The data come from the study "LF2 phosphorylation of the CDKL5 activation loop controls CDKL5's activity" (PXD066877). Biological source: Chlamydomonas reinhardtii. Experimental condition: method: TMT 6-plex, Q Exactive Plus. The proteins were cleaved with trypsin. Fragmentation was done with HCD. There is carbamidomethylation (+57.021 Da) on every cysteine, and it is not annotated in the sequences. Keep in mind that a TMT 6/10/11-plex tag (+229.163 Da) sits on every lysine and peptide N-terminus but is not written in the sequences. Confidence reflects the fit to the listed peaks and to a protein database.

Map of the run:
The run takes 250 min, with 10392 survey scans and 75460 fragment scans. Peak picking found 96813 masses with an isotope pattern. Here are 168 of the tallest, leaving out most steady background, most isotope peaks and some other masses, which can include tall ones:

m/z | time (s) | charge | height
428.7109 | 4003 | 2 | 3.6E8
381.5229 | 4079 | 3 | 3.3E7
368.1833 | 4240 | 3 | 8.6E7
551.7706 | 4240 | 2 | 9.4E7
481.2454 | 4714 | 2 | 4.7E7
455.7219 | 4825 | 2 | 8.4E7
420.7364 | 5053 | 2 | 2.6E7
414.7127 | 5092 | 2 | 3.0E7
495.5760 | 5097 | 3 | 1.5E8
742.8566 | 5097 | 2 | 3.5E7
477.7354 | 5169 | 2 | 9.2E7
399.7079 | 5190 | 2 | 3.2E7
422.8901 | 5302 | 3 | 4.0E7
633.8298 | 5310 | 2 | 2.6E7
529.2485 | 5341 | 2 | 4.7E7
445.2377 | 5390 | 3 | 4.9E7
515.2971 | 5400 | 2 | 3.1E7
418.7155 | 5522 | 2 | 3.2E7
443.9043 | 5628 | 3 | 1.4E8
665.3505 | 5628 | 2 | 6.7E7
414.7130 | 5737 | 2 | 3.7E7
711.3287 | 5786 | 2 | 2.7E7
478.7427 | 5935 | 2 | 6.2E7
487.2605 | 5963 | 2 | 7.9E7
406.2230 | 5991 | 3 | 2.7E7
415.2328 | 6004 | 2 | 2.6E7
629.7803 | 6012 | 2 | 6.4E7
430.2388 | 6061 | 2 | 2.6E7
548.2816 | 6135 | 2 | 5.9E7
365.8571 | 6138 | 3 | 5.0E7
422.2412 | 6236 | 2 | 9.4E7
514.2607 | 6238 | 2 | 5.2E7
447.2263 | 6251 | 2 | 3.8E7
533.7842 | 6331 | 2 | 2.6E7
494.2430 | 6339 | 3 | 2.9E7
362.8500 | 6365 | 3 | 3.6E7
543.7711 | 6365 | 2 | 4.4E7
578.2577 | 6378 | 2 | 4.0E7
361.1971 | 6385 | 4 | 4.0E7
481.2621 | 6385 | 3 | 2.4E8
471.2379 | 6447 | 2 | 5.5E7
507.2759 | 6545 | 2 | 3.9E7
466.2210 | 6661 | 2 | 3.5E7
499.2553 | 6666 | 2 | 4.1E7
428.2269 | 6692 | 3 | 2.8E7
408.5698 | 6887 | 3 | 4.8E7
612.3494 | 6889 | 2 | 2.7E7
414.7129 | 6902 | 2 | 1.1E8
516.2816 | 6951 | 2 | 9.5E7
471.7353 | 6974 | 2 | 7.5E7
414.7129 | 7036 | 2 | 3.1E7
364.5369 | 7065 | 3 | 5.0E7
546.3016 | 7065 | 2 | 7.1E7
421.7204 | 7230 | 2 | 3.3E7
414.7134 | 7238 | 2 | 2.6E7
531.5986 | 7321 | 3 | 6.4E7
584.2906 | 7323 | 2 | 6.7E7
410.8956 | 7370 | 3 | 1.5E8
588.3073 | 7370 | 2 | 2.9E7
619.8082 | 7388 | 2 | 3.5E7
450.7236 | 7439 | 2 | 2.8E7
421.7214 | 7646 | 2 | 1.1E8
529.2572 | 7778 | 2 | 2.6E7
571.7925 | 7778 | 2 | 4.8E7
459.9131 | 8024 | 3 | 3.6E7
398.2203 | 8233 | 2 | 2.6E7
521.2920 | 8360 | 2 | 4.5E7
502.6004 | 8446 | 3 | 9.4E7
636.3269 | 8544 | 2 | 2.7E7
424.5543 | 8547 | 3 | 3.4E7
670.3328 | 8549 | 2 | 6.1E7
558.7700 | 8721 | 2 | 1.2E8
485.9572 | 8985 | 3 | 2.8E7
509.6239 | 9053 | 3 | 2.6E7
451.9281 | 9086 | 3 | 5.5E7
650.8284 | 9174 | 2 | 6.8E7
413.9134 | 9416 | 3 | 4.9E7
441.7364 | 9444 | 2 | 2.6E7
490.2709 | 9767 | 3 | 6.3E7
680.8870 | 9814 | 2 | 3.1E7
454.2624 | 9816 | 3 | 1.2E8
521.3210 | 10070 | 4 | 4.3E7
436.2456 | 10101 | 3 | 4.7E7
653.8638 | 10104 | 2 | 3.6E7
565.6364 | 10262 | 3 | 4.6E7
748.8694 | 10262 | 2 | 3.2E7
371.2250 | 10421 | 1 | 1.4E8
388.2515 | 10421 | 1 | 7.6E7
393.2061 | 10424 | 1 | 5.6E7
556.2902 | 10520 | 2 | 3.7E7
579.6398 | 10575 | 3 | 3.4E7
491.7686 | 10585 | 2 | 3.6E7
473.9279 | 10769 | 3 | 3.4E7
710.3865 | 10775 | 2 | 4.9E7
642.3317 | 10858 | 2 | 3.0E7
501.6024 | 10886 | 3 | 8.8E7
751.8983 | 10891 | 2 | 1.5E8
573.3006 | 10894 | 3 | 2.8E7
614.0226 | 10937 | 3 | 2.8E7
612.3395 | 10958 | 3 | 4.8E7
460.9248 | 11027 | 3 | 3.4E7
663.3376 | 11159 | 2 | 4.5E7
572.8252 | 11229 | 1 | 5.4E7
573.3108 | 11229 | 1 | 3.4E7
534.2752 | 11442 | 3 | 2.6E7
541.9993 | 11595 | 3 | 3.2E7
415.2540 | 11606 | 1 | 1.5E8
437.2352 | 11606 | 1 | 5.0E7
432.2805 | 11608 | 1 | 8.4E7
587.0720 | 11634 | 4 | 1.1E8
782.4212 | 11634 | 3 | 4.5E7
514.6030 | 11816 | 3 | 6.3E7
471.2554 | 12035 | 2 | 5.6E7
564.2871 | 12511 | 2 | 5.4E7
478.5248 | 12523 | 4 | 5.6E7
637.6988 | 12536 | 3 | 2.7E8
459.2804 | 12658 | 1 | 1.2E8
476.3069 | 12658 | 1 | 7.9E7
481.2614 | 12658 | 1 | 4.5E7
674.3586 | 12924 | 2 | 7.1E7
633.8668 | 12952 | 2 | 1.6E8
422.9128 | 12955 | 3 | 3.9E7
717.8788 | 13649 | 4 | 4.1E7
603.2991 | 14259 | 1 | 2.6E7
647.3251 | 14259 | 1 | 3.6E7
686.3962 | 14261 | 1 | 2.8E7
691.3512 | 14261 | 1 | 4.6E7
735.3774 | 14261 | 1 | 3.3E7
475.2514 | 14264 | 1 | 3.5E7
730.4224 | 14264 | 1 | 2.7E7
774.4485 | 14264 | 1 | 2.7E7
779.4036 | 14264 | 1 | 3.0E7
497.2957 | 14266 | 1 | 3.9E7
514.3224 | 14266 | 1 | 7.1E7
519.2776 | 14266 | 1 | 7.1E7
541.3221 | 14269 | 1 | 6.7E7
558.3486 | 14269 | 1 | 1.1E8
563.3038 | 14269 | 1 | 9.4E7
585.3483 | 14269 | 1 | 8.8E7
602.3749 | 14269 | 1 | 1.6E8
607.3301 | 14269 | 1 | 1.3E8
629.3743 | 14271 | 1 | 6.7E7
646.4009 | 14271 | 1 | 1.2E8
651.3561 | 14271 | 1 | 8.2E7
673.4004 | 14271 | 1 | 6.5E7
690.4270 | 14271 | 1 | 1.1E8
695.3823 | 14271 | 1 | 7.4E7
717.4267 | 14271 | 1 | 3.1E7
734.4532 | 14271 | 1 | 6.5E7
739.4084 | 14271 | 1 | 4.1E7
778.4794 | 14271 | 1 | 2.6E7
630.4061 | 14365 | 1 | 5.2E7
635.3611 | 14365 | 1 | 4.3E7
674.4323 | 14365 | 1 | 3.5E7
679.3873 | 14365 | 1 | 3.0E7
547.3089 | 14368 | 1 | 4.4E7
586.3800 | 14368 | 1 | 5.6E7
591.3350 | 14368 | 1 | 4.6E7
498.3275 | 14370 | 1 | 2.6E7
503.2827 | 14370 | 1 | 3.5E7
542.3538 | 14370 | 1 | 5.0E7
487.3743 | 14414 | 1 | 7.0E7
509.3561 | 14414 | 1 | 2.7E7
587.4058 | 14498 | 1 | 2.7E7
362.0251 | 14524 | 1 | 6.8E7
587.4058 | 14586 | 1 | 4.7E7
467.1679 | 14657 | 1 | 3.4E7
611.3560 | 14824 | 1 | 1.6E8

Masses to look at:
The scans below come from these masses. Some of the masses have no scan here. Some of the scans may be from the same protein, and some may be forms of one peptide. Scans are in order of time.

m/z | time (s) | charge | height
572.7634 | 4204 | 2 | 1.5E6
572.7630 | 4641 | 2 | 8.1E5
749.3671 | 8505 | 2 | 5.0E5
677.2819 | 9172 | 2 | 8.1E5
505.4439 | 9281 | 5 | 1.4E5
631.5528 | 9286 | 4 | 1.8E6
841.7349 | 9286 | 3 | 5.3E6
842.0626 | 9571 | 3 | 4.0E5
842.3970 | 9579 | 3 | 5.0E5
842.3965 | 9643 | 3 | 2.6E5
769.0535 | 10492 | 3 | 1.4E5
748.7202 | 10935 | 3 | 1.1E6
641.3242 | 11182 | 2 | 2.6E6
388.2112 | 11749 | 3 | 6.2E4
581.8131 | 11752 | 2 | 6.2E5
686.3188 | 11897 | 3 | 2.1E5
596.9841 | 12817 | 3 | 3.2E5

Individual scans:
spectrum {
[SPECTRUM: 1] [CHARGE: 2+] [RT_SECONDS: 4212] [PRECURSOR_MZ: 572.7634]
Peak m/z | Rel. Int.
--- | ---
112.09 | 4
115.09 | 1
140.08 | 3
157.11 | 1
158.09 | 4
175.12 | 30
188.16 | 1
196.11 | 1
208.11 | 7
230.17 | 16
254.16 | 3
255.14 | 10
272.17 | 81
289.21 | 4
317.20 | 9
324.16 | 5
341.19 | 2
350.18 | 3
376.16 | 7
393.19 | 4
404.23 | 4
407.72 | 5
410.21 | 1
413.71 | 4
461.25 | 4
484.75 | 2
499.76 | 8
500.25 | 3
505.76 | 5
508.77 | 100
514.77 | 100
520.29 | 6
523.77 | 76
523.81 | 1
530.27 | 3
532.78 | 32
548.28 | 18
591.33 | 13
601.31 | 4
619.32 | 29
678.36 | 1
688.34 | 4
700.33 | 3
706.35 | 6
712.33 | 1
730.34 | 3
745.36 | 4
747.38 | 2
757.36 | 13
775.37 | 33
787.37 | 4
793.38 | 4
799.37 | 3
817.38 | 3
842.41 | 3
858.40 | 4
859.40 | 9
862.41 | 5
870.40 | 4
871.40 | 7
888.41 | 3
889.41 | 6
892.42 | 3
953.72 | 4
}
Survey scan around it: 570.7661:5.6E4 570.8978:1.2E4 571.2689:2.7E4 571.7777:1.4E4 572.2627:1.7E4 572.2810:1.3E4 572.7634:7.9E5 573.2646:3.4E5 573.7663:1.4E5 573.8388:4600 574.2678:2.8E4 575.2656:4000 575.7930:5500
Best candidate: SSGSASS[Phospho]PR (firm, 99%)
Protein: Uncharacterized protein (CHLRE_16g669750v5, A0A2K3CUA6)
Matched peaks:
- 175.12: y1
- 272.17: y2
- 317.20: b1
- 404.23: b2
- 461.25: b3
- 548.28: b4
- 619.32: b5
- 706.35: b6
- 157.11: y1-H2O
- 158.09: y1-NH3
- 254.16: y2-H2O
- 255.14: y2-NH3
- 341.19: y3-H3PO4
- 730.34: y8-H3PO4
- 530.27: b4-H2O
- 601.31: b5-H2O
- 688.34: b6-H2O
- 775.37: b7-H3PO4
- 289.21: a1
- 520.29: a4
- 591.33: a5
- 678.36: a6
- 523.77: precursor-H3PO4++
- 112.09: immonium R-NH3
- 230.17: cleaved tag

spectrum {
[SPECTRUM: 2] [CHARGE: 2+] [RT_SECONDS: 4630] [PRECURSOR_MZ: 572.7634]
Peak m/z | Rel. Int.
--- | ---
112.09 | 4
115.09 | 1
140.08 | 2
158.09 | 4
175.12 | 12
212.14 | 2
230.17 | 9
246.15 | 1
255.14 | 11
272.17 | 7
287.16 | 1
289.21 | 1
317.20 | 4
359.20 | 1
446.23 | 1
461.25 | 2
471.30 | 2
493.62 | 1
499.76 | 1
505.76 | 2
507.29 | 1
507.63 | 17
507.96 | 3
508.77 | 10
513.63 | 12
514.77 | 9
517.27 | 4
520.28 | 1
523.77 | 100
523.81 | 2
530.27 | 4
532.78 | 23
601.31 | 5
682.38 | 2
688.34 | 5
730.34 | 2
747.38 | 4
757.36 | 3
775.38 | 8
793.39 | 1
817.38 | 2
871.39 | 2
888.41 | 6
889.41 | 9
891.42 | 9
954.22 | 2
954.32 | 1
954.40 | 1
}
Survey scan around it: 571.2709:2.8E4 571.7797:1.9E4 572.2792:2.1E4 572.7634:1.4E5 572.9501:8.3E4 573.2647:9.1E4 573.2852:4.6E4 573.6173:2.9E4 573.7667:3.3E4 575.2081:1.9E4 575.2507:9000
The same precursor as scan 1, but 7 min later. A modification may sit on another residue here, which would move the fragments between the two sites. The peaks in common include that scan's b1, b3, y1 and y2.
Best candidate: SSGS[Phospho]ASSPR (good, 95%)
Protein: Uncharacterized protein (CHLRE_16g669750v5, A0A2K3CUA6)
Matched peaks:
- 175.12: y1
- 272.17: y2
- 359.20: y3
- 446.23: y4
- 517.27: y5
- 317.20: b1
- 461.25: b3
- 158.09: y1-NH3
- 255.14: y2-NH3
- 730.34: y8-H3PO4
- 530.27: b4-H3PO4
- 601.31: b5-H3PO4
- 688.34: b6-H3PO4
- 775.38: b7-H3PO4
- 289.21: a1
- 523.77: precursor-H3PO4++
- 112.09: immonium R-NH3
- 230.17: cleaved tag

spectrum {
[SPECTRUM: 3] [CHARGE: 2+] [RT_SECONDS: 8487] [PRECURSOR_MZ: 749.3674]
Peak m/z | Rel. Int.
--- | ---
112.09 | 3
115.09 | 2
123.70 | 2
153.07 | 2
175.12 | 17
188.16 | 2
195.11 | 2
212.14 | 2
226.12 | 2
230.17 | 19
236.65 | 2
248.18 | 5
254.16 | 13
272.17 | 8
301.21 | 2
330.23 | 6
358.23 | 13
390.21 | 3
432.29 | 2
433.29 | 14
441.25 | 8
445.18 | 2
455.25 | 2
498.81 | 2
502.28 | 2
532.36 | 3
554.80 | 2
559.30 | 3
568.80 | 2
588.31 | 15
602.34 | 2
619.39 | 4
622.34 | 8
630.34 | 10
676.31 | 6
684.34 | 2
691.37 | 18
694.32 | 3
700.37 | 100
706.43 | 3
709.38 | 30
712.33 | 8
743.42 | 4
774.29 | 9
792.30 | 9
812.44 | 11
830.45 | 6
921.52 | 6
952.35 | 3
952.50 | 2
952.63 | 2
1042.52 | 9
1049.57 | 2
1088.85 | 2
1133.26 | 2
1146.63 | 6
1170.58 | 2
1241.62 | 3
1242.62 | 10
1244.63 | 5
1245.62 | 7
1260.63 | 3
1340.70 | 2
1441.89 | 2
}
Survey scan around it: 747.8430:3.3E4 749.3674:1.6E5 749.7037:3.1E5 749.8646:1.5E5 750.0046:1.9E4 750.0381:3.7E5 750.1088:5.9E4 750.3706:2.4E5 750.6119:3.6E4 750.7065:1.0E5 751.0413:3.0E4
Best candidate: QSGGAIS[Phospho]PTGSAR (firm, 99%)
Protein: Uncharacterized protein (CHLRE_16g669750v5, A0A2K3CUA6)
Matched peaks:
- 175.12: y1
- 390.21: y4
- 588.31: y6
- 358.23: b1
- 502.28: b3
- 559.30: b4
- 630.34: b5
- 743.42: b6
- 1042.52: y12-H3PO4
- 812.44: b7-H3PO4
- 330.23: a1
- 602.34: a5
- 700.37: precursor-H3PO4++
- 112.09: immonium R-NH3
- 230.17: cleaved tag

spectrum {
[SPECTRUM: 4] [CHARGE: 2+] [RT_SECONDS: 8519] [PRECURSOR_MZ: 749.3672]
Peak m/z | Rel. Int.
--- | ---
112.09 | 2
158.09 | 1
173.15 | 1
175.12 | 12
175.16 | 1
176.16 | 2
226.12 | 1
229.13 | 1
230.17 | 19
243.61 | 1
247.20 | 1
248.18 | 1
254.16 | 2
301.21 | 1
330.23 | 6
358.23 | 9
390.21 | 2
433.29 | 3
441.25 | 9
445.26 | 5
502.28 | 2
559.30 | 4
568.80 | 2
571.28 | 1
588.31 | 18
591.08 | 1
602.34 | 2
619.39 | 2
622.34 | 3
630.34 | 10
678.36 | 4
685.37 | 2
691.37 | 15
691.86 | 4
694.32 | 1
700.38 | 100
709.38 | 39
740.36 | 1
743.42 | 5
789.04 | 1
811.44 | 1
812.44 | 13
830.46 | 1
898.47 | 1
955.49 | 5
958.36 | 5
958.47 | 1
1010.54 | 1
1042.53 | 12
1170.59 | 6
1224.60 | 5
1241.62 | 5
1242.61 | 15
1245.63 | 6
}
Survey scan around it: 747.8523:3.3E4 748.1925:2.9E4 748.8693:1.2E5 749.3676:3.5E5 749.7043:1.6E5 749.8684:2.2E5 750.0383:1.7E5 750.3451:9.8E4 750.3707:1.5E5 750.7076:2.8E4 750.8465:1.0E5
Same precursor as scan 3. Recurring here: scan 3's b1, b3, b4, b5, b6, y1, y4 and y6.
Best candidate: QSGGAIS[Phospho]PTGSAR (firm, 99%)
Protein: Uncharacterized protein (CHLRE_16g669750v5, A0A2K3CUA6)
Matched peaks:
- 175.12: y1
- 390.21: y4
- 588.31: y6
- 358.23: b1
- 445.26: b2
- 502.28: b3
- 559.30: b4
- 630.34: b5
- 743.42: b6
- 158.09: y1-NH3
- 229.13: y2-NH3
- 571.28: y6-NH3
- 898.47: y10-H3PO4
- 955.49: y11-H3PO4
- 1042.53: y12-H3PO4
- 812.44: b7-H3PO4
- 1010.54: b9-H3PO4
- 330.23: a1
- 602.34: a5
- 700.38: precursor-H3PO4++
- 740.36: precursor-H2O++
- 112.09: immonium R-NH3
- 230.17: cleaved tag

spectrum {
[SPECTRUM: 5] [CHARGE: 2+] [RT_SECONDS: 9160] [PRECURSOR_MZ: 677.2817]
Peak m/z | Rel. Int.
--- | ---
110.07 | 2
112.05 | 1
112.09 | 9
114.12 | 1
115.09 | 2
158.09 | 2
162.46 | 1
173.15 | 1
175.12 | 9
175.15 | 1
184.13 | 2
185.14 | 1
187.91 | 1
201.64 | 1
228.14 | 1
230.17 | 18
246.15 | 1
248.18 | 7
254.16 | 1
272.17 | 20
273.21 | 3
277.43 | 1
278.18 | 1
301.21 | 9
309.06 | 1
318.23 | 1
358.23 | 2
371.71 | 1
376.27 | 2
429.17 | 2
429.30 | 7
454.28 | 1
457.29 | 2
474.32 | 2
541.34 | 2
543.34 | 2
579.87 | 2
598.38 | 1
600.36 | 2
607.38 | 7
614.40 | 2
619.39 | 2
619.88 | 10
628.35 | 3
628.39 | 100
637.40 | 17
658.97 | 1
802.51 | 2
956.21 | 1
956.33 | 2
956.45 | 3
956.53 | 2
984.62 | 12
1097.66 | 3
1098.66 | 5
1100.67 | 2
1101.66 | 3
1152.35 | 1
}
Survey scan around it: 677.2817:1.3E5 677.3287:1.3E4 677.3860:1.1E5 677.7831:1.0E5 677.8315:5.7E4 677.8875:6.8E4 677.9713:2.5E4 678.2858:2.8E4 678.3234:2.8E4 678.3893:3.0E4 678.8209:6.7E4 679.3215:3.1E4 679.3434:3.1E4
Best candidate: no peptide assigned

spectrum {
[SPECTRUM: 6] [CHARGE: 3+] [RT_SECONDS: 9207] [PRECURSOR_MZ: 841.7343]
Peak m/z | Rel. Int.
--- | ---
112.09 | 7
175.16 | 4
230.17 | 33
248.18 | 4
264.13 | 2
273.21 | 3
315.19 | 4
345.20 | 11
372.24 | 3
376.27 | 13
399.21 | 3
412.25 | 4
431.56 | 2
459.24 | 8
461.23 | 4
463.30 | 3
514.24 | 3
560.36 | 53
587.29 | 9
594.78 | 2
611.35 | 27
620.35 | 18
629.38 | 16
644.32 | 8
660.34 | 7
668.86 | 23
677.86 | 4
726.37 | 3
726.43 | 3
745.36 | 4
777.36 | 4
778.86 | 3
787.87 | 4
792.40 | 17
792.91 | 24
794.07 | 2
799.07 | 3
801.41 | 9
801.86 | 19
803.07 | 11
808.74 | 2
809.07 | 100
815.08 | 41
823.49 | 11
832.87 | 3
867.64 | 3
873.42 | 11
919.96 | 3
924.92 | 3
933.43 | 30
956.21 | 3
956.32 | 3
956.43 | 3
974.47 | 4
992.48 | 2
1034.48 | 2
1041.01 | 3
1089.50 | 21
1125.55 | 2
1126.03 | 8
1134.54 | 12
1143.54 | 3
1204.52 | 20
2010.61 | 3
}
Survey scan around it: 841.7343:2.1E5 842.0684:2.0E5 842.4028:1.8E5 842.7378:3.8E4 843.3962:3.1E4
Best candidate: DNQGTQTDDAGGGRPPS[Phospho]PSK (firm, 99%)
Protein: FAP133 (DIC5, H6UI23)
Matched peaks:
- 376.27: y1
- 463.30: y2
- 560.36: y3
- 461.23: y6++
- 660.34: y11++
- 345.20: b1
- 459.24: b2
- 587.29: b3
- 644.32: b4
- 745.36: b5
- 873.42: b6
- 974.47: b7
- 1089.50: b8
- 1204.52: b9
- 801.86: b14++
- 629.38: y4-H3PO4
- 315.19: y4-H3PO4++
- 726.43: y5-H3PO4
- 823.49: y6-H3PO4
- 412.25: y6-H3PO4++
- 611.35: y11-H3PO4++
- 668.86: y12-H3PO4++
- 726.37: y13-H3PO4++
- 919.96: y17-H3PO4++
- 1041.01: y19-H3PO4++
- 933.43: b17-H3PO4++
- 809.07: precursor-H3PO4+++
- 112.09: immonium R-NH3
- 230.17: cleaved tag

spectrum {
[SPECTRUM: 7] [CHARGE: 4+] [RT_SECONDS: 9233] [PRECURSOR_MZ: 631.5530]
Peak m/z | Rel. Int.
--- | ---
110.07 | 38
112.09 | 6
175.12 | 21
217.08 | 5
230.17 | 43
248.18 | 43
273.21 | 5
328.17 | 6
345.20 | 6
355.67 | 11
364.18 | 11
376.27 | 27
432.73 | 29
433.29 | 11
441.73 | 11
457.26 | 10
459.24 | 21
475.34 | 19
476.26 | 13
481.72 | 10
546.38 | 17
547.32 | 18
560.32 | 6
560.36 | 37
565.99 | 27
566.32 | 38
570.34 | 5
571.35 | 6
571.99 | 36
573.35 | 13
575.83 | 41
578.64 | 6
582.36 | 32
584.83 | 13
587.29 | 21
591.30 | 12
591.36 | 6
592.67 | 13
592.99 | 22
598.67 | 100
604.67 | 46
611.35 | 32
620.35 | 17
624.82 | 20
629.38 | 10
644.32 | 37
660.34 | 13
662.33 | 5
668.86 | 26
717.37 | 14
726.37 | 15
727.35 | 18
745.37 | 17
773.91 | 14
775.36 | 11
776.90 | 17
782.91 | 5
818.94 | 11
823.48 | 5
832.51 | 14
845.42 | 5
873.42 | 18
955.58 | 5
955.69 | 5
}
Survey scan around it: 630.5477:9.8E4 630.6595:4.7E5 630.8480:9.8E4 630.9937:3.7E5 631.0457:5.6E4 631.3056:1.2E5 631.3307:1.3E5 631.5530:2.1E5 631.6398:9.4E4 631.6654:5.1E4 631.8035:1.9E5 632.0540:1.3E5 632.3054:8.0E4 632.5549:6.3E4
Same neutral mass as scan 6, at another charge and at about the same time. Recurring here: scan 6's b2, b3, b4, b5, b6, y1, y3 and y11++.
Best candidate: DNQGTQTDDAGGGRPPS[Phospho]PSK (firm, 99%)
Protein: FAP133 (DIC5, H6UI23)
Matched peaks:
- 376.27: y1
- 560.36: y3
- 727.35: y4
- 364.18: y4++
- 624.82: y10++
- 660.34: y11++
- 775.36: y13++
- 345.20: b1
- 459.24: b2
- 587.29: b3
- 644.32: b4
- 745.37: b5
- 873.42: b6
- 629.38: y4-H3PO4
- 355.67: y4-NH3++
- 823.48: y6-H3PO4
- 547.32: y9-H3PO4++
- 575.83: y10-H3PO4++
- 611.35: y11-H3PO4++
- 668.86: y12-H3PO4++
- 726.37: y13-H3PO4++
- 776.90: y14-H3PO4++
- 717.37: a5
- 845.42: a6
- 328.17: internal GGGR
- 112.09: immonium R-NH3
- 230.17: cleaved tag

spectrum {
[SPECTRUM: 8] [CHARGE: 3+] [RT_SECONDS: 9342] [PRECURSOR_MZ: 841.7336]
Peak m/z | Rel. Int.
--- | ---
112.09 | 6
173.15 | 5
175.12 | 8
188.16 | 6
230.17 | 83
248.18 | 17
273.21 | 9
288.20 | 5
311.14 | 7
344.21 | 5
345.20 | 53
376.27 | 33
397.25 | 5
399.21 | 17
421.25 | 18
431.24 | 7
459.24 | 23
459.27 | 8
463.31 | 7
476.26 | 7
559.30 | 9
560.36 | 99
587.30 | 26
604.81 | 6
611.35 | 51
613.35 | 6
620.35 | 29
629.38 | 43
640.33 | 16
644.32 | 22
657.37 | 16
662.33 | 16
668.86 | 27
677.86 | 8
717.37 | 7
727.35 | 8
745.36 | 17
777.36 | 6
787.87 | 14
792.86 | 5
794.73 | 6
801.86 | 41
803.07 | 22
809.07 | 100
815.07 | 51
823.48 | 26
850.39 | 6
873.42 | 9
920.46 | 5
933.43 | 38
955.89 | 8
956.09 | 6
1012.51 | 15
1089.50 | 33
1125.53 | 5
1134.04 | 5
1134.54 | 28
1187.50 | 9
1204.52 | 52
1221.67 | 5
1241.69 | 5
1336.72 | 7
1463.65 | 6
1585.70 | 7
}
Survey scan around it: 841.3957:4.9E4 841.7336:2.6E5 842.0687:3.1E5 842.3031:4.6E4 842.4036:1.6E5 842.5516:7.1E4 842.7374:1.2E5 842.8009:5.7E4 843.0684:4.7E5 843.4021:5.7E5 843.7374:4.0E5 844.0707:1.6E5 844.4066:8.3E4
The same precursor as scan 6, but 2 min later. Recurring here: that scan's b5, b6, b8, b9, b14++, y1, y2 and y3.
Best candidate: DNQGTQTDDAGGGRPPS[Phospho]PSK (firm, 99%)
Protein: FAP133 (DIC5, H6UI23)
Matched peaks:
- 376.27: y1
- 463.31: y2
- 560.36: y3
- 727.35: y4
- 345.20: b1
- 459.24: b2
- 587.30: b3
- 644.32: b4
- 745.36: b5
- 873.42: b6
- 1089.50: b8
- 1204.52: b9
- 801.86: b14++
- 850.39: b15++
- 629.38: y4-H3PO4
- 823.48: y6-H3PO4
- 611.35: y11-H3PO4++
- 1336.72: y12-H3PO4
- 668.86: y12-H3PO4++
- 1187.50: b9-NH3
- 1585.70: b14-NH3
- 792.86: b14-H2O++
- 933.43: b17-H3PO4++
- 431.24: a2
- 559.30: a3
- 717.37: a5
- 809.07: precursor-H3PO4+++
- 112.09: immonium R-NH3
- 230.17: cleaved tag

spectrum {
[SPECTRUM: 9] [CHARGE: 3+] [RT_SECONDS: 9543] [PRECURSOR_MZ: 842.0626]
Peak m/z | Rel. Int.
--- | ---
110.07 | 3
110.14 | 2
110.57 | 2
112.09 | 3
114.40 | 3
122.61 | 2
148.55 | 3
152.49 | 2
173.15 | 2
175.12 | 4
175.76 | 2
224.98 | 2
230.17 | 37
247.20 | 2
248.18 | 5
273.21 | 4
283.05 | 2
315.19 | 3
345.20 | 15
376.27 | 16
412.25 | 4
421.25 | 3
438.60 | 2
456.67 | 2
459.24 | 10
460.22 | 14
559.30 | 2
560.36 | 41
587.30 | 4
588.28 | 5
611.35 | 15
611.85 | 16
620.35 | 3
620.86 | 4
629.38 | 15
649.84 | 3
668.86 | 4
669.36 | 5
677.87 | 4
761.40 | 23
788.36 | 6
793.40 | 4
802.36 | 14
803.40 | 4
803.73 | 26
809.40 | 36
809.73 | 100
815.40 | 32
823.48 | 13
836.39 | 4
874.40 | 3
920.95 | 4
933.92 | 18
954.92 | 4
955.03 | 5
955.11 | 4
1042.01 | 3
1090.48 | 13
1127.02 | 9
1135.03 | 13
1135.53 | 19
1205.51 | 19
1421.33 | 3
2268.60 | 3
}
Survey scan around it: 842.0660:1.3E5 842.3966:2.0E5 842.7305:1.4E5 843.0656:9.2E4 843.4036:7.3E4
Best candidate: DNQGTQTDDAGGGRPPS[Phospho]PSK at M+1 (tentative, 55%); else DN[Deamidated]QGT[Phospho]QTDDAGGGRPPSPSK (speculative, 15%)
Protein: FAP133 (DIC5, H6UI23), if the peptide is right
Matched peaks (first sequence):
- 376.27: y1
- 560.36: y3
- 345.20: b1
- 459.24: b2
- 587.30: b3
- 629.38: y4-H3PO4
- 315.19: y4-H3PO4++
- 823.48: y6-H3PO4
- 412.25: y6-H3PO4++
- 611.35: y11-H3PO4++
- 668.86: y12-H3PO4++
- 559.30: a3
- 112.09: immonium R-NH3
- 230.17: cleaved tag
- 611.85: y11-H3PO4++ M+1
- 669.36: y12-H3PO4++ M+1

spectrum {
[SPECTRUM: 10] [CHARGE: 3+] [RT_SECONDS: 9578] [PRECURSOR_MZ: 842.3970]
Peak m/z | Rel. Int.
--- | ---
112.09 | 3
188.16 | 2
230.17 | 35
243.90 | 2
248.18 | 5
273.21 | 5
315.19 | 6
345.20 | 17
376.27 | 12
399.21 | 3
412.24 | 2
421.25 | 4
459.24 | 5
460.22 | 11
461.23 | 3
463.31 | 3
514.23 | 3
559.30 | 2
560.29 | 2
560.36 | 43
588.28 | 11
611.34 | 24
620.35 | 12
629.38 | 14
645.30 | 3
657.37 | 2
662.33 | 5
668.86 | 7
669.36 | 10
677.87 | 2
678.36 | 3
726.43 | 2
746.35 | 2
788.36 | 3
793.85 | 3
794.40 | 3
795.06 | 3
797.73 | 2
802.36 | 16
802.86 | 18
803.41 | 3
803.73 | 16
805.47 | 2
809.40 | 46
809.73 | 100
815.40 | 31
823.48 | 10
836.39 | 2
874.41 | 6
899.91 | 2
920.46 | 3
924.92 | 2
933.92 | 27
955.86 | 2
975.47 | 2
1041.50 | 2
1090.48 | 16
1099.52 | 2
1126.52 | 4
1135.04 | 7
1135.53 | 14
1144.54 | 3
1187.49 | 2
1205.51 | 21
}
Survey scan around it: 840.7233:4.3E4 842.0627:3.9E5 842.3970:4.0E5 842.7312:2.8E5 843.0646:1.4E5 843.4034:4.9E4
Best candidate: DN[Deamidated]QGTQT[Phospho]DDAGGGRPPSPSK at M+1 (fair, 65%); else DNQ[Deamidated]GTQT[Phospho]DDAGGGRPPSPSK at M+1 (speculative, 10%)
Protein: FAP133 (DIC5, H6UI23), if the peptide is right
Matched peaks (first sequence):
- 376.27: y1
- 463.31: y2
- 560.36: y3
- 421.25: y6++
- 620.35: y11++
- 677.87: y12++
- 1090.48: y19++
- 345.20: b1
- 460.22: b2
- 588.28: b3
- 645.30: b4
- 746.35: b5
- 874.41: b6
- 629.38: y4-H2O
- 315.19: y4-H2O++
- 726.43: y5-H2O
- 823.48: y6-H2O
- 412.24: y6-H2O++
- 611.34: y11-H2O++
- 668.86: y12-H2O++
- 1041.50: y19-H3PO4++
- 1187.49: b9-H3PO4
- 933.92: b17-H3PO4++
- 560.29: a3
- 809.40: precursor-H3PO4+++
- 836.39: precursor-NH3+++
- 112.09: immonium R-NH3
- 230.17: cleaved tag
- 669.36: y12-H2O++ M+1
- 678.36: y12++ M+1
- 809.73: precursor-H3PO4+++ M+1

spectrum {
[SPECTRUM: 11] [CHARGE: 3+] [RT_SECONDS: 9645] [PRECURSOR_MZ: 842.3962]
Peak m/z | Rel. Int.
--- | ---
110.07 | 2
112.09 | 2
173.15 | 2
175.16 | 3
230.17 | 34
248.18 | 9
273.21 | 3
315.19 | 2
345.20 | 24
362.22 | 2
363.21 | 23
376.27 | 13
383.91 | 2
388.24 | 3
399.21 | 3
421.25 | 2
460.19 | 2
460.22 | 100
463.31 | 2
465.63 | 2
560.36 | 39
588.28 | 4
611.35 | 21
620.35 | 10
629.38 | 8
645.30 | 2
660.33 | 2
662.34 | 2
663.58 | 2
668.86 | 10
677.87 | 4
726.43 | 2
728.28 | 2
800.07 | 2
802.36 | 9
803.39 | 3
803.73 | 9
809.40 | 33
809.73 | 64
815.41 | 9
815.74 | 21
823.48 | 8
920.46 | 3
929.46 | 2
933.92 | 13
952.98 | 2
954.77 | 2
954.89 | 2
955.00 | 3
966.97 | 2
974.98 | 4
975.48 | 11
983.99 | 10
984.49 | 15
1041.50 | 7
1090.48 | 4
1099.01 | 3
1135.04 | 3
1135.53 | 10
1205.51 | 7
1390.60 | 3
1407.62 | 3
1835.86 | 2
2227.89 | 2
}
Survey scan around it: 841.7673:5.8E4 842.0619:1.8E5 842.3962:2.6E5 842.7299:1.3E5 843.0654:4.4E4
Best candidate: DN[Deamidated]QGT[Phospho]QTDDAGGGRPPSPSK at M+1 (good, 90%)
Protein: FAP133 (DIC5, H6UI23)
Matched peaks:
- 376.27: y1
- 463.31: y2
- 560.36: y3
- 421.25: y6++
- 620.35: y11++
- 677.87: y12++
- 1090.48: y19++
- 345.20: b1
- 460.22: b2
- 588.28: b3
- 645.30: b4
- 629.38: y4-H2O
- 315.19: y4-H2O++
- 726.43: y5-H2O
- 823.48: y6-H2O
- 611.35: y11-H2O++
- 668.86: y12-H2O++
- 983.99: y18-H3PO4++
- 1041.50: y19-H3PO4++
- 933.92: b17-H3PO4++
- 809.40: precursor-H3PO4+++
- 112.09: immonium R-NH3
- 230.17: cleaved tag
- 809.73: precursor-H3PO4+++ M+1
- 984.49: y18-H3PO4++ M+1

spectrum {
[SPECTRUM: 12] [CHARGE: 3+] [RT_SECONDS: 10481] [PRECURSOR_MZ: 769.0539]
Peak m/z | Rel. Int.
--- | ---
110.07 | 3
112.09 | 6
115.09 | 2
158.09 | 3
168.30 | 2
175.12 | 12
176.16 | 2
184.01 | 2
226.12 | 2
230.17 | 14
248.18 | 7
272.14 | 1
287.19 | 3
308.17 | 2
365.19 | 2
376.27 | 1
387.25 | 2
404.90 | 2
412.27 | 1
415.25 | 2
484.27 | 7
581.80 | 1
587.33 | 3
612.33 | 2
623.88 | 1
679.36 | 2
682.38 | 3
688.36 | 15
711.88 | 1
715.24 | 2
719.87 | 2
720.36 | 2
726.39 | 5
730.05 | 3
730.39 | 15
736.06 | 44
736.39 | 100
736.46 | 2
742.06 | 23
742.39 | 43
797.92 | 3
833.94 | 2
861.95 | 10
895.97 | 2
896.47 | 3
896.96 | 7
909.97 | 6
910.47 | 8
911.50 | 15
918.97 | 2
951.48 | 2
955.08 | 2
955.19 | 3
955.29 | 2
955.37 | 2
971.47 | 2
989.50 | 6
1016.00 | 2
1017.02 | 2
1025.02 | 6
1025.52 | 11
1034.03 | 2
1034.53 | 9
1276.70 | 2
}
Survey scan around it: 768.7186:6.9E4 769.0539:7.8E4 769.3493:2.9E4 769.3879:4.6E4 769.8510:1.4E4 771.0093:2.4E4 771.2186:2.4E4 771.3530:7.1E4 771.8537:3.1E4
Best candidate: GQS[Phospho]GAGSSAGPARPGAVAGAVGGR at M+1 (good, 90%)
Protein: Uncharacterized protein (CHLRE_16g669750v5, A0A2K3CUA6)
Matched peaks:
- 175.12: y1
- 587.33: y7
- 911.50: y11
- 682.38: y16++
- 797.92: y19++
- 861.95: y21++
- 287.19: b1
- 415.25: b2
- 158.09: y1-NH3
- 272.14: y3-NH3
- 896.47: y22-H3PO4++
- 484.27: b3-H3PO4
- 612.33: b5-H3PO4
- 971.47: b10-H3PO4
- 909.97: b20-H3PO4++
- 387.25: a2
- 736.06: precursor-H3PO4+++
- 226.12: internal AGP
- 112.09: immonium R-NH3
- 230.17: cleaved tag
- 736.39: precursor-H3PO4+++ M+1
- 910.47: b20-H3PO4++ M+1

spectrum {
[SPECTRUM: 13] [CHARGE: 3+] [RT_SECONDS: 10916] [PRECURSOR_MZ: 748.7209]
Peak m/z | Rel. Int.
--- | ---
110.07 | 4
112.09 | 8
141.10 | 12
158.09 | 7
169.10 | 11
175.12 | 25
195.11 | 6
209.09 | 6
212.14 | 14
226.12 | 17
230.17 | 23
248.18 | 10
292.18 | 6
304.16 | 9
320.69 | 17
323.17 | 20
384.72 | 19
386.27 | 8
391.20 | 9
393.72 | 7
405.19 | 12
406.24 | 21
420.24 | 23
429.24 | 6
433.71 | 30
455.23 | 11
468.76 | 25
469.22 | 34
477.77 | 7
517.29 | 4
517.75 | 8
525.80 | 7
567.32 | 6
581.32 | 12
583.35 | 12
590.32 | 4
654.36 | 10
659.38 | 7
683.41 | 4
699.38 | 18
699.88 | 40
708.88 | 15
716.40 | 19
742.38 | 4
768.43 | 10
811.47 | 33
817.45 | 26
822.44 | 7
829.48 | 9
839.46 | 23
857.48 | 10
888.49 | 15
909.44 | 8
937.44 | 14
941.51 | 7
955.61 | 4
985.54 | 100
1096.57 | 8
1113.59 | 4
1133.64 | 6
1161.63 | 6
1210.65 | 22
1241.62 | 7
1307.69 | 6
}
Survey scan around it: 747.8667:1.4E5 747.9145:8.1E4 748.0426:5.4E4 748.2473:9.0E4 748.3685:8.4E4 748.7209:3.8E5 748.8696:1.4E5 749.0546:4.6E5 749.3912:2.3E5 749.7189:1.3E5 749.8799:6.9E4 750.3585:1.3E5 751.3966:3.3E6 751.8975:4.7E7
Best candidate: RQS[Phospho]GAGAPPQPATGGTVNLR (firm, 99%)
Protein: Uncharacterized protein (CHLRE_16g669750v5, A0A2K3CUA6)
Matched peaks:
- 175.12: y1
- 659.38: y6
- 716.40: y7
- 817.45: y8
- 888.49: y9
- 985.54: y10
- 1113.59: y11
- 1210.65: y12
- 1307.69: y13
- 654.36: y13++
- 386.27: b1
- 405.19: b5++
- 433.71: b6++
- 937.44: b7
- 469.22: b7++
- 517.75: b8++
- 158.09: y1-NH3
- 699.38: y7-NH3
- 1096.57: y11-NH3
- 583.35: b3-H3PO4
- 292.18: b3-H3PO4++
- 320.69: b4-H3PO4++
- 768.43: b6-H3PO4
- 384.72: b6-H3PO4++
- 839.46: b7-H3PO4
- 420.24: b7-H3PO4++
- 468.76: b8-H3PO4++
- 517.29: b9-H3PO4++
- 1161.63: b10-H3PO4
- 581.32: b10-H3PO4++
- 909.44: a7
- 141.10: internal AP-CO
- 169.10: internal AP
- 195.11: internal PP
- 226.12: internal PQ
- 323.17: internal PPQ
- 112.09: immonium R-NH3
- 230.17: cleaved tag

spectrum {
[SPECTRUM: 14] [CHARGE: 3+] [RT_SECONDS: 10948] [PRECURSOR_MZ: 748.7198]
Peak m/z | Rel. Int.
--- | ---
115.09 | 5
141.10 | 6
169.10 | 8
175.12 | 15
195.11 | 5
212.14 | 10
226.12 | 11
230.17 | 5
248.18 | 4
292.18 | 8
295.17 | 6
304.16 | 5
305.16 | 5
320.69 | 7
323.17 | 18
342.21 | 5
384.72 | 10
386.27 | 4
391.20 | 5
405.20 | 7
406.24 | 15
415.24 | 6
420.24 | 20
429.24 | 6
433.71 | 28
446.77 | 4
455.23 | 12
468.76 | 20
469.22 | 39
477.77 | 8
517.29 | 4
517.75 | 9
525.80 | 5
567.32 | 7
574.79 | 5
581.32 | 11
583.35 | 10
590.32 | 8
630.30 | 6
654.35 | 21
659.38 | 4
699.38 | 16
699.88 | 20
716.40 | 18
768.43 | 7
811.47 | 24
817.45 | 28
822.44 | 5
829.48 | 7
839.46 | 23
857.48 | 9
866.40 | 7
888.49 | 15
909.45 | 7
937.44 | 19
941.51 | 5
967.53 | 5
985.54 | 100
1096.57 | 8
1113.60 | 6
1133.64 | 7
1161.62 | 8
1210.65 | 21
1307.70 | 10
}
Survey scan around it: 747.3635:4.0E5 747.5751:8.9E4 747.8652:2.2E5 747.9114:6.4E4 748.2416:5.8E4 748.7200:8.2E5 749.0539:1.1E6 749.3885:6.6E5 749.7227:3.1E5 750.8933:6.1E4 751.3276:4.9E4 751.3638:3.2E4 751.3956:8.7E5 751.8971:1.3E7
Same precursor as scan 13. Shared peaks include scan 13's y7, y8, y9, y10, y11, y12, y13 and y13++.
Best candidate: RQS[Phospho]GAGAPPQPATGGTVNLR (firm, 99%)
Protein: Uncharacterized protein (CHLRE_16g669750v5, A0A2K3CUA6)
Matched peaks:
- 175.12: y1
- 659.38: y6
- 716.40: y7
- 817.45: y8
- 888.49: y9
- 985.54: y10
- 1113.60: y11
- 1210.65: y12
- 1307.70: y13
- 654.35: y13++
- 386.27: b1
- 405.20: b5++
- 866.40: b6
- 433.71: b6++
- 937.44: b7
- 469.22: b7++
- 517.75: b8++
- 630.30: b10++
- 699.38: y7-NH3
- 967.53: y10-H2O
- 1096.57: y11-NH3
- 583.35: b3-H3PO4
- 292.18: b3-H3PO4++
- 320.69: b4-H3PO4++
- 768.43: b6-H3PO4
- 384.72: b6-H3PO4++
- 839.46: b7-H3PO4
- 420.24: b7-H3PO4++
- 468.76: b8-H3PO4++
- 517.29: b9-H3PO4++
- 1161.62: b10-H3PO4
- 581.32: b10-H3PO4++
- 909.45: a7
- 141.10: internal AP-CO
- 169.10: internal AP
- 195.11: internal PP
- 226.12: internal PQ
- 323.17: internal PPQ
- 230.17: cleaved tag

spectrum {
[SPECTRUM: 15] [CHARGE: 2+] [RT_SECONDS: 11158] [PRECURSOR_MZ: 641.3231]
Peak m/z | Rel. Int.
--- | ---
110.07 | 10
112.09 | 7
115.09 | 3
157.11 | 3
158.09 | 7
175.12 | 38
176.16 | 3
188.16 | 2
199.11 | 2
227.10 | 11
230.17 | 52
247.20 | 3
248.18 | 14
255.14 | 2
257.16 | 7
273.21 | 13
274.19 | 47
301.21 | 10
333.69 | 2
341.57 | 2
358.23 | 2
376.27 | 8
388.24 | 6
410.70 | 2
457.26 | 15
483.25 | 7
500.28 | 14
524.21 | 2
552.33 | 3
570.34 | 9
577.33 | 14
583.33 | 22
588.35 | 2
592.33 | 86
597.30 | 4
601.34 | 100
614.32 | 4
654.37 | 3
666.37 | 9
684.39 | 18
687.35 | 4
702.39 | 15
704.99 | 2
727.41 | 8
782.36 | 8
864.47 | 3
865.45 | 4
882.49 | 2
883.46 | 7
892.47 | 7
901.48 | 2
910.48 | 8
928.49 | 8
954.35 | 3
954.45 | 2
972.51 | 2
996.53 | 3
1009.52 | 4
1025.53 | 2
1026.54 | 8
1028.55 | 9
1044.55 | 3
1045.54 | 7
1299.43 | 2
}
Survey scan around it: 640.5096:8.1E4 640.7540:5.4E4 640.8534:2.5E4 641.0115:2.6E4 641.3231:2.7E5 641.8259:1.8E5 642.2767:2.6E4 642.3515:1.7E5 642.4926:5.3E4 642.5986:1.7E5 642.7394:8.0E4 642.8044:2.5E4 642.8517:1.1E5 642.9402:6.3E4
Best candidate: ASS[Phospho]LNPEVR (firm, 98%)
Protein: Ion transport domain-containing protein (CHLRE_06g278226v5, A0A2K3DP89)
Matched peaks:
- 175.12: y1
- 274.19: y2
- 500.28: y4
- 614.32: y5
- 727.41: y6
- 301.21: b1
- 388.24: b2
- 782.36: b5
- 157.11: y1-H2O
- 158.09: y1-NH3
- 257.16: y2-NH3
- 483.25: y4-NH3
- 597.30: y5-NH3
- 883.46: y8-H3PO4
- 457.26: b3-H3PO4
- 570.34: b4-H3PO4
- 684.39: b5-H3PO4
- 910.48: b7-H3PO4
- 273.21: a1
- 592.33: precursor-H3PO4++
- 199.11: internal PE-CO
- 227.10: internal PE
- 112.09: immonium R-NH3
- 230.17: cleaved tag

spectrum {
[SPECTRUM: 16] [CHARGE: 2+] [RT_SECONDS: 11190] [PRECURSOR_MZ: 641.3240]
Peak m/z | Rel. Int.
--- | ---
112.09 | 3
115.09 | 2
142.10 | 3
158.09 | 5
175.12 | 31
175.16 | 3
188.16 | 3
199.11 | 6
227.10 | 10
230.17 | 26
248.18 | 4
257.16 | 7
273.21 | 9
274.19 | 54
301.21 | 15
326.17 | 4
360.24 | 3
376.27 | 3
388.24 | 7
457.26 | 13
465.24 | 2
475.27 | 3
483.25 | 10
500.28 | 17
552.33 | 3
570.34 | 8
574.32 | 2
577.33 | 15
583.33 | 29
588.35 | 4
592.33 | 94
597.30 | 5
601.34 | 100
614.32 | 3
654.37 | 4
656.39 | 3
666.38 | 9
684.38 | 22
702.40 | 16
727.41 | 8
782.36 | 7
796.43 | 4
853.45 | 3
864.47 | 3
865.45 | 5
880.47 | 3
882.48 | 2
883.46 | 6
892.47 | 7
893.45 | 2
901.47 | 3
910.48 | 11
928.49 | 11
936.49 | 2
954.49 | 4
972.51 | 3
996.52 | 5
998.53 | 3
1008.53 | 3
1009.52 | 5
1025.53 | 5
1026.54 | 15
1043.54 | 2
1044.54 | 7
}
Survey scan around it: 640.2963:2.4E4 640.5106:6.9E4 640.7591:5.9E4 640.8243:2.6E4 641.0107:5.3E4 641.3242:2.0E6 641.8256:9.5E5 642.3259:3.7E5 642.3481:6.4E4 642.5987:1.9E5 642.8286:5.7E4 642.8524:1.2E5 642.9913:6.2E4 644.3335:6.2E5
The same precursor as scan 15. Shared peaks include scan 15's b1, b2, b5, y1, y2, y4, y5 and y6.
Best candidate: ASS[Phospho]LNPEVR (firm, 99%)
Protein: Ion transport domain-containing protein (CHLRE_06g278226v5, A0A2K3DP89)
Matched peaks:
- 175.12: y1
- 274.19: y2
- 500.28: y4
- 614.32: y5
- 727.41: y6
- 301.21: b1
- 388.24: b2
- 782.36: b5
- 158.09: y1-NH3
- 257.16: y2-NH3
- 483.25: y4-NH3
- 597.30: y5-NH3
- 796.43: y7-H3PO4
- 883.46: y8-H3PO4
- 457.26: b3-H3PO4
- 570.34: b4-H3PO4
- 684.38: b5-H3PO4
- 910.48: b7-H3PO4
- 273.21: a1
- 360.24: a2
- 592.33: precursor-H3PO4++
- 199.11: internal PE-CO
- 227.10: internal PE
- 326.17: internal PEV
- 112.09: immonium R-NH3
- 230.17: cleaved tag

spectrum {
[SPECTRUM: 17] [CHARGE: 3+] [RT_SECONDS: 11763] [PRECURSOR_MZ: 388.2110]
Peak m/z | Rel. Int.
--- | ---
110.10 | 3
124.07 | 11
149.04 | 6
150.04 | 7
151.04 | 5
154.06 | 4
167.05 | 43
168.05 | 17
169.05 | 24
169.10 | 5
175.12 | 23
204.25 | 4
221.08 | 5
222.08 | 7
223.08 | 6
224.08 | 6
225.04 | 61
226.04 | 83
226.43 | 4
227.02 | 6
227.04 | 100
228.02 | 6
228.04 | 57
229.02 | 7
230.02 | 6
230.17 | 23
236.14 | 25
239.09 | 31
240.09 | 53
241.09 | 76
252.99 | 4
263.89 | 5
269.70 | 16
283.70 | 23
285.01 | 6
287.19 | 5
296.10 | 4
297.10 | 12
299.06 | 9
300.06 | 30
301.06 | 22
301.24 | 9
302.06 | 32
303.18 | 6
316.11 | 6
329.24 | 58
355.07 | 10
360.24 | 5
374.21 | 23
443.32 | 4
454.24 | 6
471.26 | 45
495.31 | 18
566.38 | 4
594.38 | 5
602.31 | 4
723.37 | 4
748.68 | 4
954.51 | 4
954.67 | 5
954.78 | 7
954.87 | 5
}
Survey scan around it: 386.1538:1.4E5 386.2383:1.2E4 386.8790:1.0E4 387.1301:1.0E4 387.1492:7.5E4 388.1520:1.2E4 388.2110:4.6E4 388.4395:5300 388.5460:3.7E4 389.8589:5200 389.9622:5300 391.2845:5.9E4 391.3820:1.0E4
Best candidate: VPS[Phospho]VPAQR (firm, 99%)
Protein: Ion transport domain-containing protein (CHLRE_06g278226v5, A0A2K3DP89)
Matched peaks:
- 175.12: y1
- 303.18: y2
- 374.21: y3
- 471.26: y4
- 236.14: y4++
- 329.24: b1
- 454.24: y4-NH3
- 495.31: b3-H3PO4
- 594.38: b4-H3PO4
- 301.24: a1
- 230.17: cleaved tag

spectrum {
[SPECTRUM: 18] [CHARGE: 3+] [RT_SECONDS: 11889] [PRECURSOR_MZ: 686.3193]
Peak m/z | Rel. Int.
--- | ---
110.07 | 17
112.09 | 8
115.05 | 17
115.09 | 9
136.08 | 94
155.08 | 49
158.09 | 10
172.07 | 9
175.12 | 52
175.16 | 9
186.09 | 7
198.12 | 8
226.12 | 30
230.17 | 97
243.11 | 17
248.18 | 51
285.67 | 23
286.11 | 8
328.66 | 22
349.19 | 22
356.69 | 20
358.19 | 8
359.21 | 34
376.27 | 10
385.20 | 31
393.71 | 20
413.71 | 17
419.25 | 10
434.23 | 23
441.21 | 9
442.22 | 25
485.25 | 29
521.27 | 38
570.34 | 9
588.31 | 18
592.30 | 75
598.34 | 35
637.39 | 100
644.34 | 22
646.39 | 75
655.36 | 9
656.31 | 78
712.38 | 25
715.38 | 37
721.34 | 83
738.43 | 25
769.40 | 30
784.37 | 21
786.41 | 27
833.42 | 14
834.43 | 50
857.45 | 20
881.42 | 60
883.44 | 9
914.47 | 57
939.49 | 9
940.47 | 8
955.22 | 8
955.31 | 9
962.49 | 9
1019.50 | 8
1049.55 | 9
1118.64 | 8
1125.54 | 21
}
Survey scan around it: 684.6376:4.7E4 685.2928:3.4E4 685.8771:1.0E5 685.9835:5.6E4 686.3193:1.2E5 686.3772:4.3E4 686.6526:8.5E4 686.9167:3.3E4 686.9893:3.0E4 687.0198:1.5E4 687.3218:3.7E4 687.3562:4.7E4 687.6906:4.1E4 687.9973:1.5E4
Best candidate: EGS[Phospho]IGGGGGGGQLEASTSAR (firm, 99%)
Protein: Uncharacterized protein (CHLRE_16g669750v5, A0A2K3CUA6)
Matched peaks:
- 175.12: y1
- 434.23: y4
- 521.27: y5
- 592.30: y6
- 721.34: y7
- 834.43: y8
- 962.49: y9
- 1019.50: y10
- 359.21: b1
- 158.09: y1-NH3
- 485.25: b3-H3PO4
- 598.34: b4-H3PO4
- 655.36: b5-H3PO4
- 712.38: b6-H3PO4
- 769.40: b7-H3PO4
- 883.44: b9-H3PO4
- 940.47: b10-H3PO4
- 1125.54: b12-H3PO4
- 172.07: internal GGG
- 243.11: internal GGQ
- 442.22: internal QLEA
- 112.09: immonium R-NH3
- 230.17: cleaved tag

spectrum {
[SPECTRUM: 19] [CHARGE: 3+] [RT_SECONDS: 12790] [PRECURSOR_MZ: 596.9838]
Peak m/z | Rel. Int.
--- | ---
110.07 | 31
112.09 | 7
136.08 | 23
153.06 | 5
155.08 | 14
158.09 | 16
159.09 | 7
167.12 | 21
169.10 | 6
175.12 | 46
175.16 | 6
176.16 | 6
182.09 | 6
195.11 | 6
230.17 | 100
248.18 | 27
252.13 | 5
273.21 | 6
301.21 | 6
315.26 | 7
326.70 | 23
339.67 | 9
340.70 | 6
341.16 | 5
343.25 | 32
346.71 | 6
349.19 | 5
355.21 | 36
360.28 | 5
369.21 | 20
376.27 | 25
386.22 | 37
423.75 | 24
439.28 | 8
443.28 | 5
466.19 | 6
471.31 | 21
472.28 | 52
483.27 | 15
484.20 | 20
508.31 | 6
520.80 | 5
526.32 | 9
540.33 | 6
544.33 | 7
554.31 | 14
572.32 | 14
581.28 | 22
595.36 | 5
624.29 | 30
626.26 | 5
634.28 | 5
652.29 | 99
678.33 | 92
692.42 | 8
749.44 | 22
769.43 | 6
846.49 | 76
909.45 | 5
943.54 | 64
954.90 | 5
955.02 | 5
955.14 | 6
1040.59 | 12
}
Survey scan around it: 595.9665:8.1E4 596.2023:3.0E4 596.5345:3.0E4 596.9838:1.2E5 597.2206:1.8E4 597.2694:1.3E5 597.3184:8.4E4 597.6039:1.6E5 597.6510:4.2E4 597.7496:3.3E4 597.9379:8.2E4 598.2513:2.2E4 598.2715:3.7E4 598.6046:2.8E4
Best candidate: SS[Phospho]PAPPPPGPGLLHR (fair, 80%); else S[Phospho]SPAPPPPGPGLLHR (speculative, 20%)
Protein: Uncharacterized protein (CHLRE_16g669750v5, A0A2K3CUA6)
Matched peaks (first sequence):
- 175.12: y1
- 595.36: y5
- 692.42: y6
- 346.71: y6++
- 749.44: y7
- 846.49: y8
- 423.75: y8++
- 943.54: y9
- 472.28: y9++
- 1040.59: y10
- 520.80: y10++
- 484.20: b2
- 652.29: b4
- 158.09: y1-NH3
- 386.22: b2-H3PO4
- 466.19: b2-H2O
- 483.27: b3-H3PO4
- 554.31: b4-H3PO4
- 634.28: b4-H2O
- 624.29: a4
- 155.08: internal PG
- 167.12: internal PP-CO
- 169.10: internal PA
- 195.11: internal PP
- 252.13: internal PPG
- 349.19: internal PPPG
- 110.07: immonium H
- 112.09: immonium R-NH3
- 230.17: cleaved tag

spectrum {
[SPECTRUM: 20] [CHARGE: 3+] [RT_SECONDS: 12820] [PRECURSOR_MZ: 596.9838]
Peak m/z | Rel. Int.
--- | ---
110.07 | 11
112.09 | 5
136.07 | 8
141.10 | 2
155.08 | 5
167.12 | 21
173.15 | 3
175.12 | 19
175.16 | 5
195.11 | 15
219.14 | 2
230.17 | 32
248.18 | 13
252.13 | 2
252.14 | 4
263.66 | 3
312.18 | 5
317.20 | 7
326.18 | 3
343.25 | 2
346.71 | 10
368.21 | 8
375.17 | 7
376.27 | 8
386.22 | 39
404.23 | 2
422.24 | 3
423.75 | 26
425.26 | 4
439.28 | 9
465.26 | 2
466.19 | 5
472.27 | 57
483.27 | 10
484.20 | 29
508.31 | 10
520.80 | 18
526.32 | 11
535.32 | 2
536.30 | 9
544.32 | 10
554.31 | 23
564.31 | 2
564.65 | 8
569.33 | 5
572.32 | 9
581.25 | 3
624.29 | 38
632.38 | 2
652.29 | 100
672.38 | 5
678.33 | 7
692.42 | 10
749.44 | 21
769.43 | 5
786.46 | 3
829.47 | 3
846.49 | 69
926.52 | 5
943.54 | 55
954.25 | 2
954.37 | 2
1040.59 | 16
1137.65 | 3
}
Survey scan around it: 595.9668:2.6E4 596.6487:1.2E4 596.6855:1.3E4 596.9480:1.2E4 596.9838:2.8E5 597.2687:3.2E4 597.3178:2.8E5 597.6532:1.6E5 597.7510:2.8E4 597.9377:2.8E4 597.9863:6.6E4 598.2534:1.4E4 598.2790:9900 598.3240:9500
Best candidate: SS[Phospho]PAPPPPGPGLLHR (firm, 98%)
Protein: Uncharacterized protein (CHLRE_16g669750v5, A0A2K3CUA6)
Matched peaks:
- 175.12: y1
- 312.18: y2
- 425.26: y3
- 692.42: y6
- 346.71: y6++
- 749.44: y7
- 846.49: y8
- 423.75: y8++
- 943.54: y9
- 472.27: y9++
- 1040.59: y10
- 520.80: y10++
- 1137.65: y11
- 569.33: y11++
- 317.20: b1
- 484.20: b2
- 581.25: b3
- 652.29: b4
- 829.47: y8-NH3
- 926.52: y9-NH3
- 386.22: b2-H3PO4
- 466.19: b2-H2O
- 483.27: b3-H3PO4
- 554.31: b4-H3PO4
- 624.29: a4
- 155.08: internal PG
- 167.12: internal PP-CO
- 195.11: internal PP
- 252.13: internal PPG
- 422.24: internal PGPGL
- 535.32: internal PGPGLL
- 110.07: immonium H
- 112.09: immonium R-NH3
- 230.17: cleaved tag

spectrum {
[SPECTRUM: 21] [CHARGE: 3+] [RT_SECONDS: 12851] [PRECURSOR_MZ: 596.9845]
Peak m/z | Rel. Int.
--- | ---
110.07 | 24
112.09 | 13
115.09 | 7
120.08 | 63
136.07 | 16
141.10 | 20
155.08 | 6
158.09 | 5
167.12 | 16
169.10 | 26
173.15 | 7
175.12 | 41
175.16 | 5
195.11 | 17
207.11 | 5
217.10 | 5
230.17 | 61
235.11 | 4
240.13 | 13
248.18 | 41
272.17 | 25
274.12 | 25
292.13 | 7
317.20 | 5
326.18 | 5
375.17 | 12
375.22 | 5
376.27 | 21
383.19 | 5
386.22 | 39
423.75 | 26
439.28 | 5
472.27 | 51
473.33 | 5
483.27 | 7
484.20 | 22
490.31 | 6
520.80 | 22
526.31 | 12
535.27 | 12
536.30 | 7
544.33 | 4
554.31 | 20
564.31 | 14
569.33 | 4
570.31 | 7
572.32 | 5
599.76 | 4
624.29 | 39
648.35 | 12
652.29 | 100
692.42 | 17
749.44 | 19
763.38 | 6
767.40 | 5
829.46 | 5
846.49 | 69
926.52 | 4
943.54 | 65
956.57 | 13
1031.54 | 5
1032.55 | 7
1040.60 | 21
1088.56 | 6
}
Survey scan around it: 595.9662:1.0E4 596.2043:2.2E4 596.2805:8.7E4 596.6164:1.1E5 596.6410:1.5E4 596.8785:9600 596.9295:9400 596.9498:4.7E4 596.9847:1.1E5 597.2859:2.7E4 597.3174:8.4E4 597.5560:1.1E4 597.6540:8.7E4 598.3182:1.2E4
The same precursor as scan 20. Recurring here: that scan's y7, y8, y8++, y9, y9++, y10, y10++ and y11++.
Best candidate: SS[Phospho]PAPPPPGPGLLHR (firm, 98%)
Protein: Uncharacterized protein (CHLRE_16g669750v5, A0A2K3CUA6)
Matched peaks:
- 175.12: y1
- 692.42: y6
- 749.44: y7
- 375.22: y7++
- 846.49: y8
- 423.75: y8++
- 943.54: y9
- 472.27: y9++
- 1040.60: y10
- 520.80: y10++
- 569.33: y11++
- 317.20: b1
- 484.20: b2
- 652.29: b4
- 158.09: y1-NH3
- 829.46: y8-NH3
- 926.52: y9-NH3
- 386.22: b2-H3PO4
- 483.27: b3-H3PO4
- 554.31: b4-H3PO4
- 624.29: a4
- 141.10: internal PA-CO
- 155.08: internal PG
- 167.12: internal PP-CO
- 169.10: internal PA
- 195.11: internal PP
- 110.07: immonium H
- 112.09: immonium R-NH3
- 230.17: cleaved tag

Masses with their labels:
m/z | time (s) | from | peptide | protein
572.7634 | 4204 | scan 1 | SSGSASS[Phospho]PR | Uncharacterized protein (A0A2K3CUA6)
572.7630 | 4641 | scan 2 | SSGS[Phospho]ASSPR | Uncharacterized protein (A0A2K3CUA6)
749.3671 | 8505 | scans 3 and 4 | QSGGAIS[Phospho]PTGSAR | Uncharacterized protein (A0A2K3CUA6)
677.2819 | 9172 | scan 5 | no label | -
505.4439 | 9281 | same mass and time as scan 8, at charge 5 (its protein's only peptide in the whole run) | DNQGTQTDDAGGGRPPS[Phospho]PSK | DIC5 (rests on one peptide)
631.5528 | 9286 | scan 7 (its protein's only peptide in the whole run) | DNQGTQTDDAGGGRPPS[Phospho]PSK | DIC5 (rests on one peptide)
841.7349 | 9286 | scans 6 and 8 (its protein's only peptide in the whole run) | DNQGTQTDDAGGGRPPS[Phospho]PSK | DIC5 (rests on one peptide)
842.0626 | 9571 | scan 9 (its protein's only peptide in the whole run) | DNQGTQTDDAGGGRPPS[Phospho]PSK at M+1 (uncertain) | DIC5, if the peptide is right (rests on one peptide)
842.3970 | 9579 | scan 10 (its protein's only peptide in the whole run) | DN[Deamidated]QGTQT[Phospho]DDAGGGRPPSPSK at M+1 (uncertain) | DIC5, if the peptide is right (rests on one peptide)
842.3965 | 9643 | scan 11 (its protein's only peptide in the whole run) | DN[Deamidated]QGT[Phospho]QTDDAGGGRPPSPSK at M+1 | DIC5 (rests on one peptide)
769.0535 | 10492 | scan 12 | GQS[Phospho]GAGSSAGPARPGAVAGAVGGR at M+1 | Uncharacterized protein (A0A2K3CUA6)
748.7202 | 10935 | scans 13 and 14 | RQS[Phospho]GAGAPPQPATGGTVNLR | Uncharacterized protein (A0A2K3CUA6)
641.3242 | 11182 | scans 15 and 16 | ASS[Phospho]LNPEVR | Ion transport domain-containing protein (A0A2K3DP89)
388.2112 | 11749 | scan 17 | VPS[Phospho]VPAQR | Ion transport domain-containing protein (A0A2K3DP89)
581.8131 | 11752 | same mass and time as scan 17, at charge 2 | VPS[Phospho]VPAQR | Ion transport domain-containing protein (A0A2K3DP89)
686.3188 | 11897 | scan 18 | EGS[Phospho]IGGGGGGGQLEASTSAR | Uncharacterized protein (A0A2K3CUA6)
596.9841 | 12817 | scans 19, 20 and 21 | SS[Phospho]PAPPPPGPGLLHR | Uncharacterized protein (A0A2K3CUA6)

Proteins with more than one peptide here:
- Scans 1, 2, 3, 4, 12, 13, 14, 18, 19, 20 and 21: 6 peptides of Uncharacterized protein (CHLRE_16g669750v5, A0A2K3CUA6). These scans cover residues 10-29, 296-328, 353-361, 465-488 and 697-711 of its 921 residues.
- Scans 15, 16 and 17: 2 peptides of Ion transport domain-containing protein (CHLRE_06g278226v5, A0A2K3DP89). These scans cover residues 21-29 and 1512-1519 of its 1772 residues.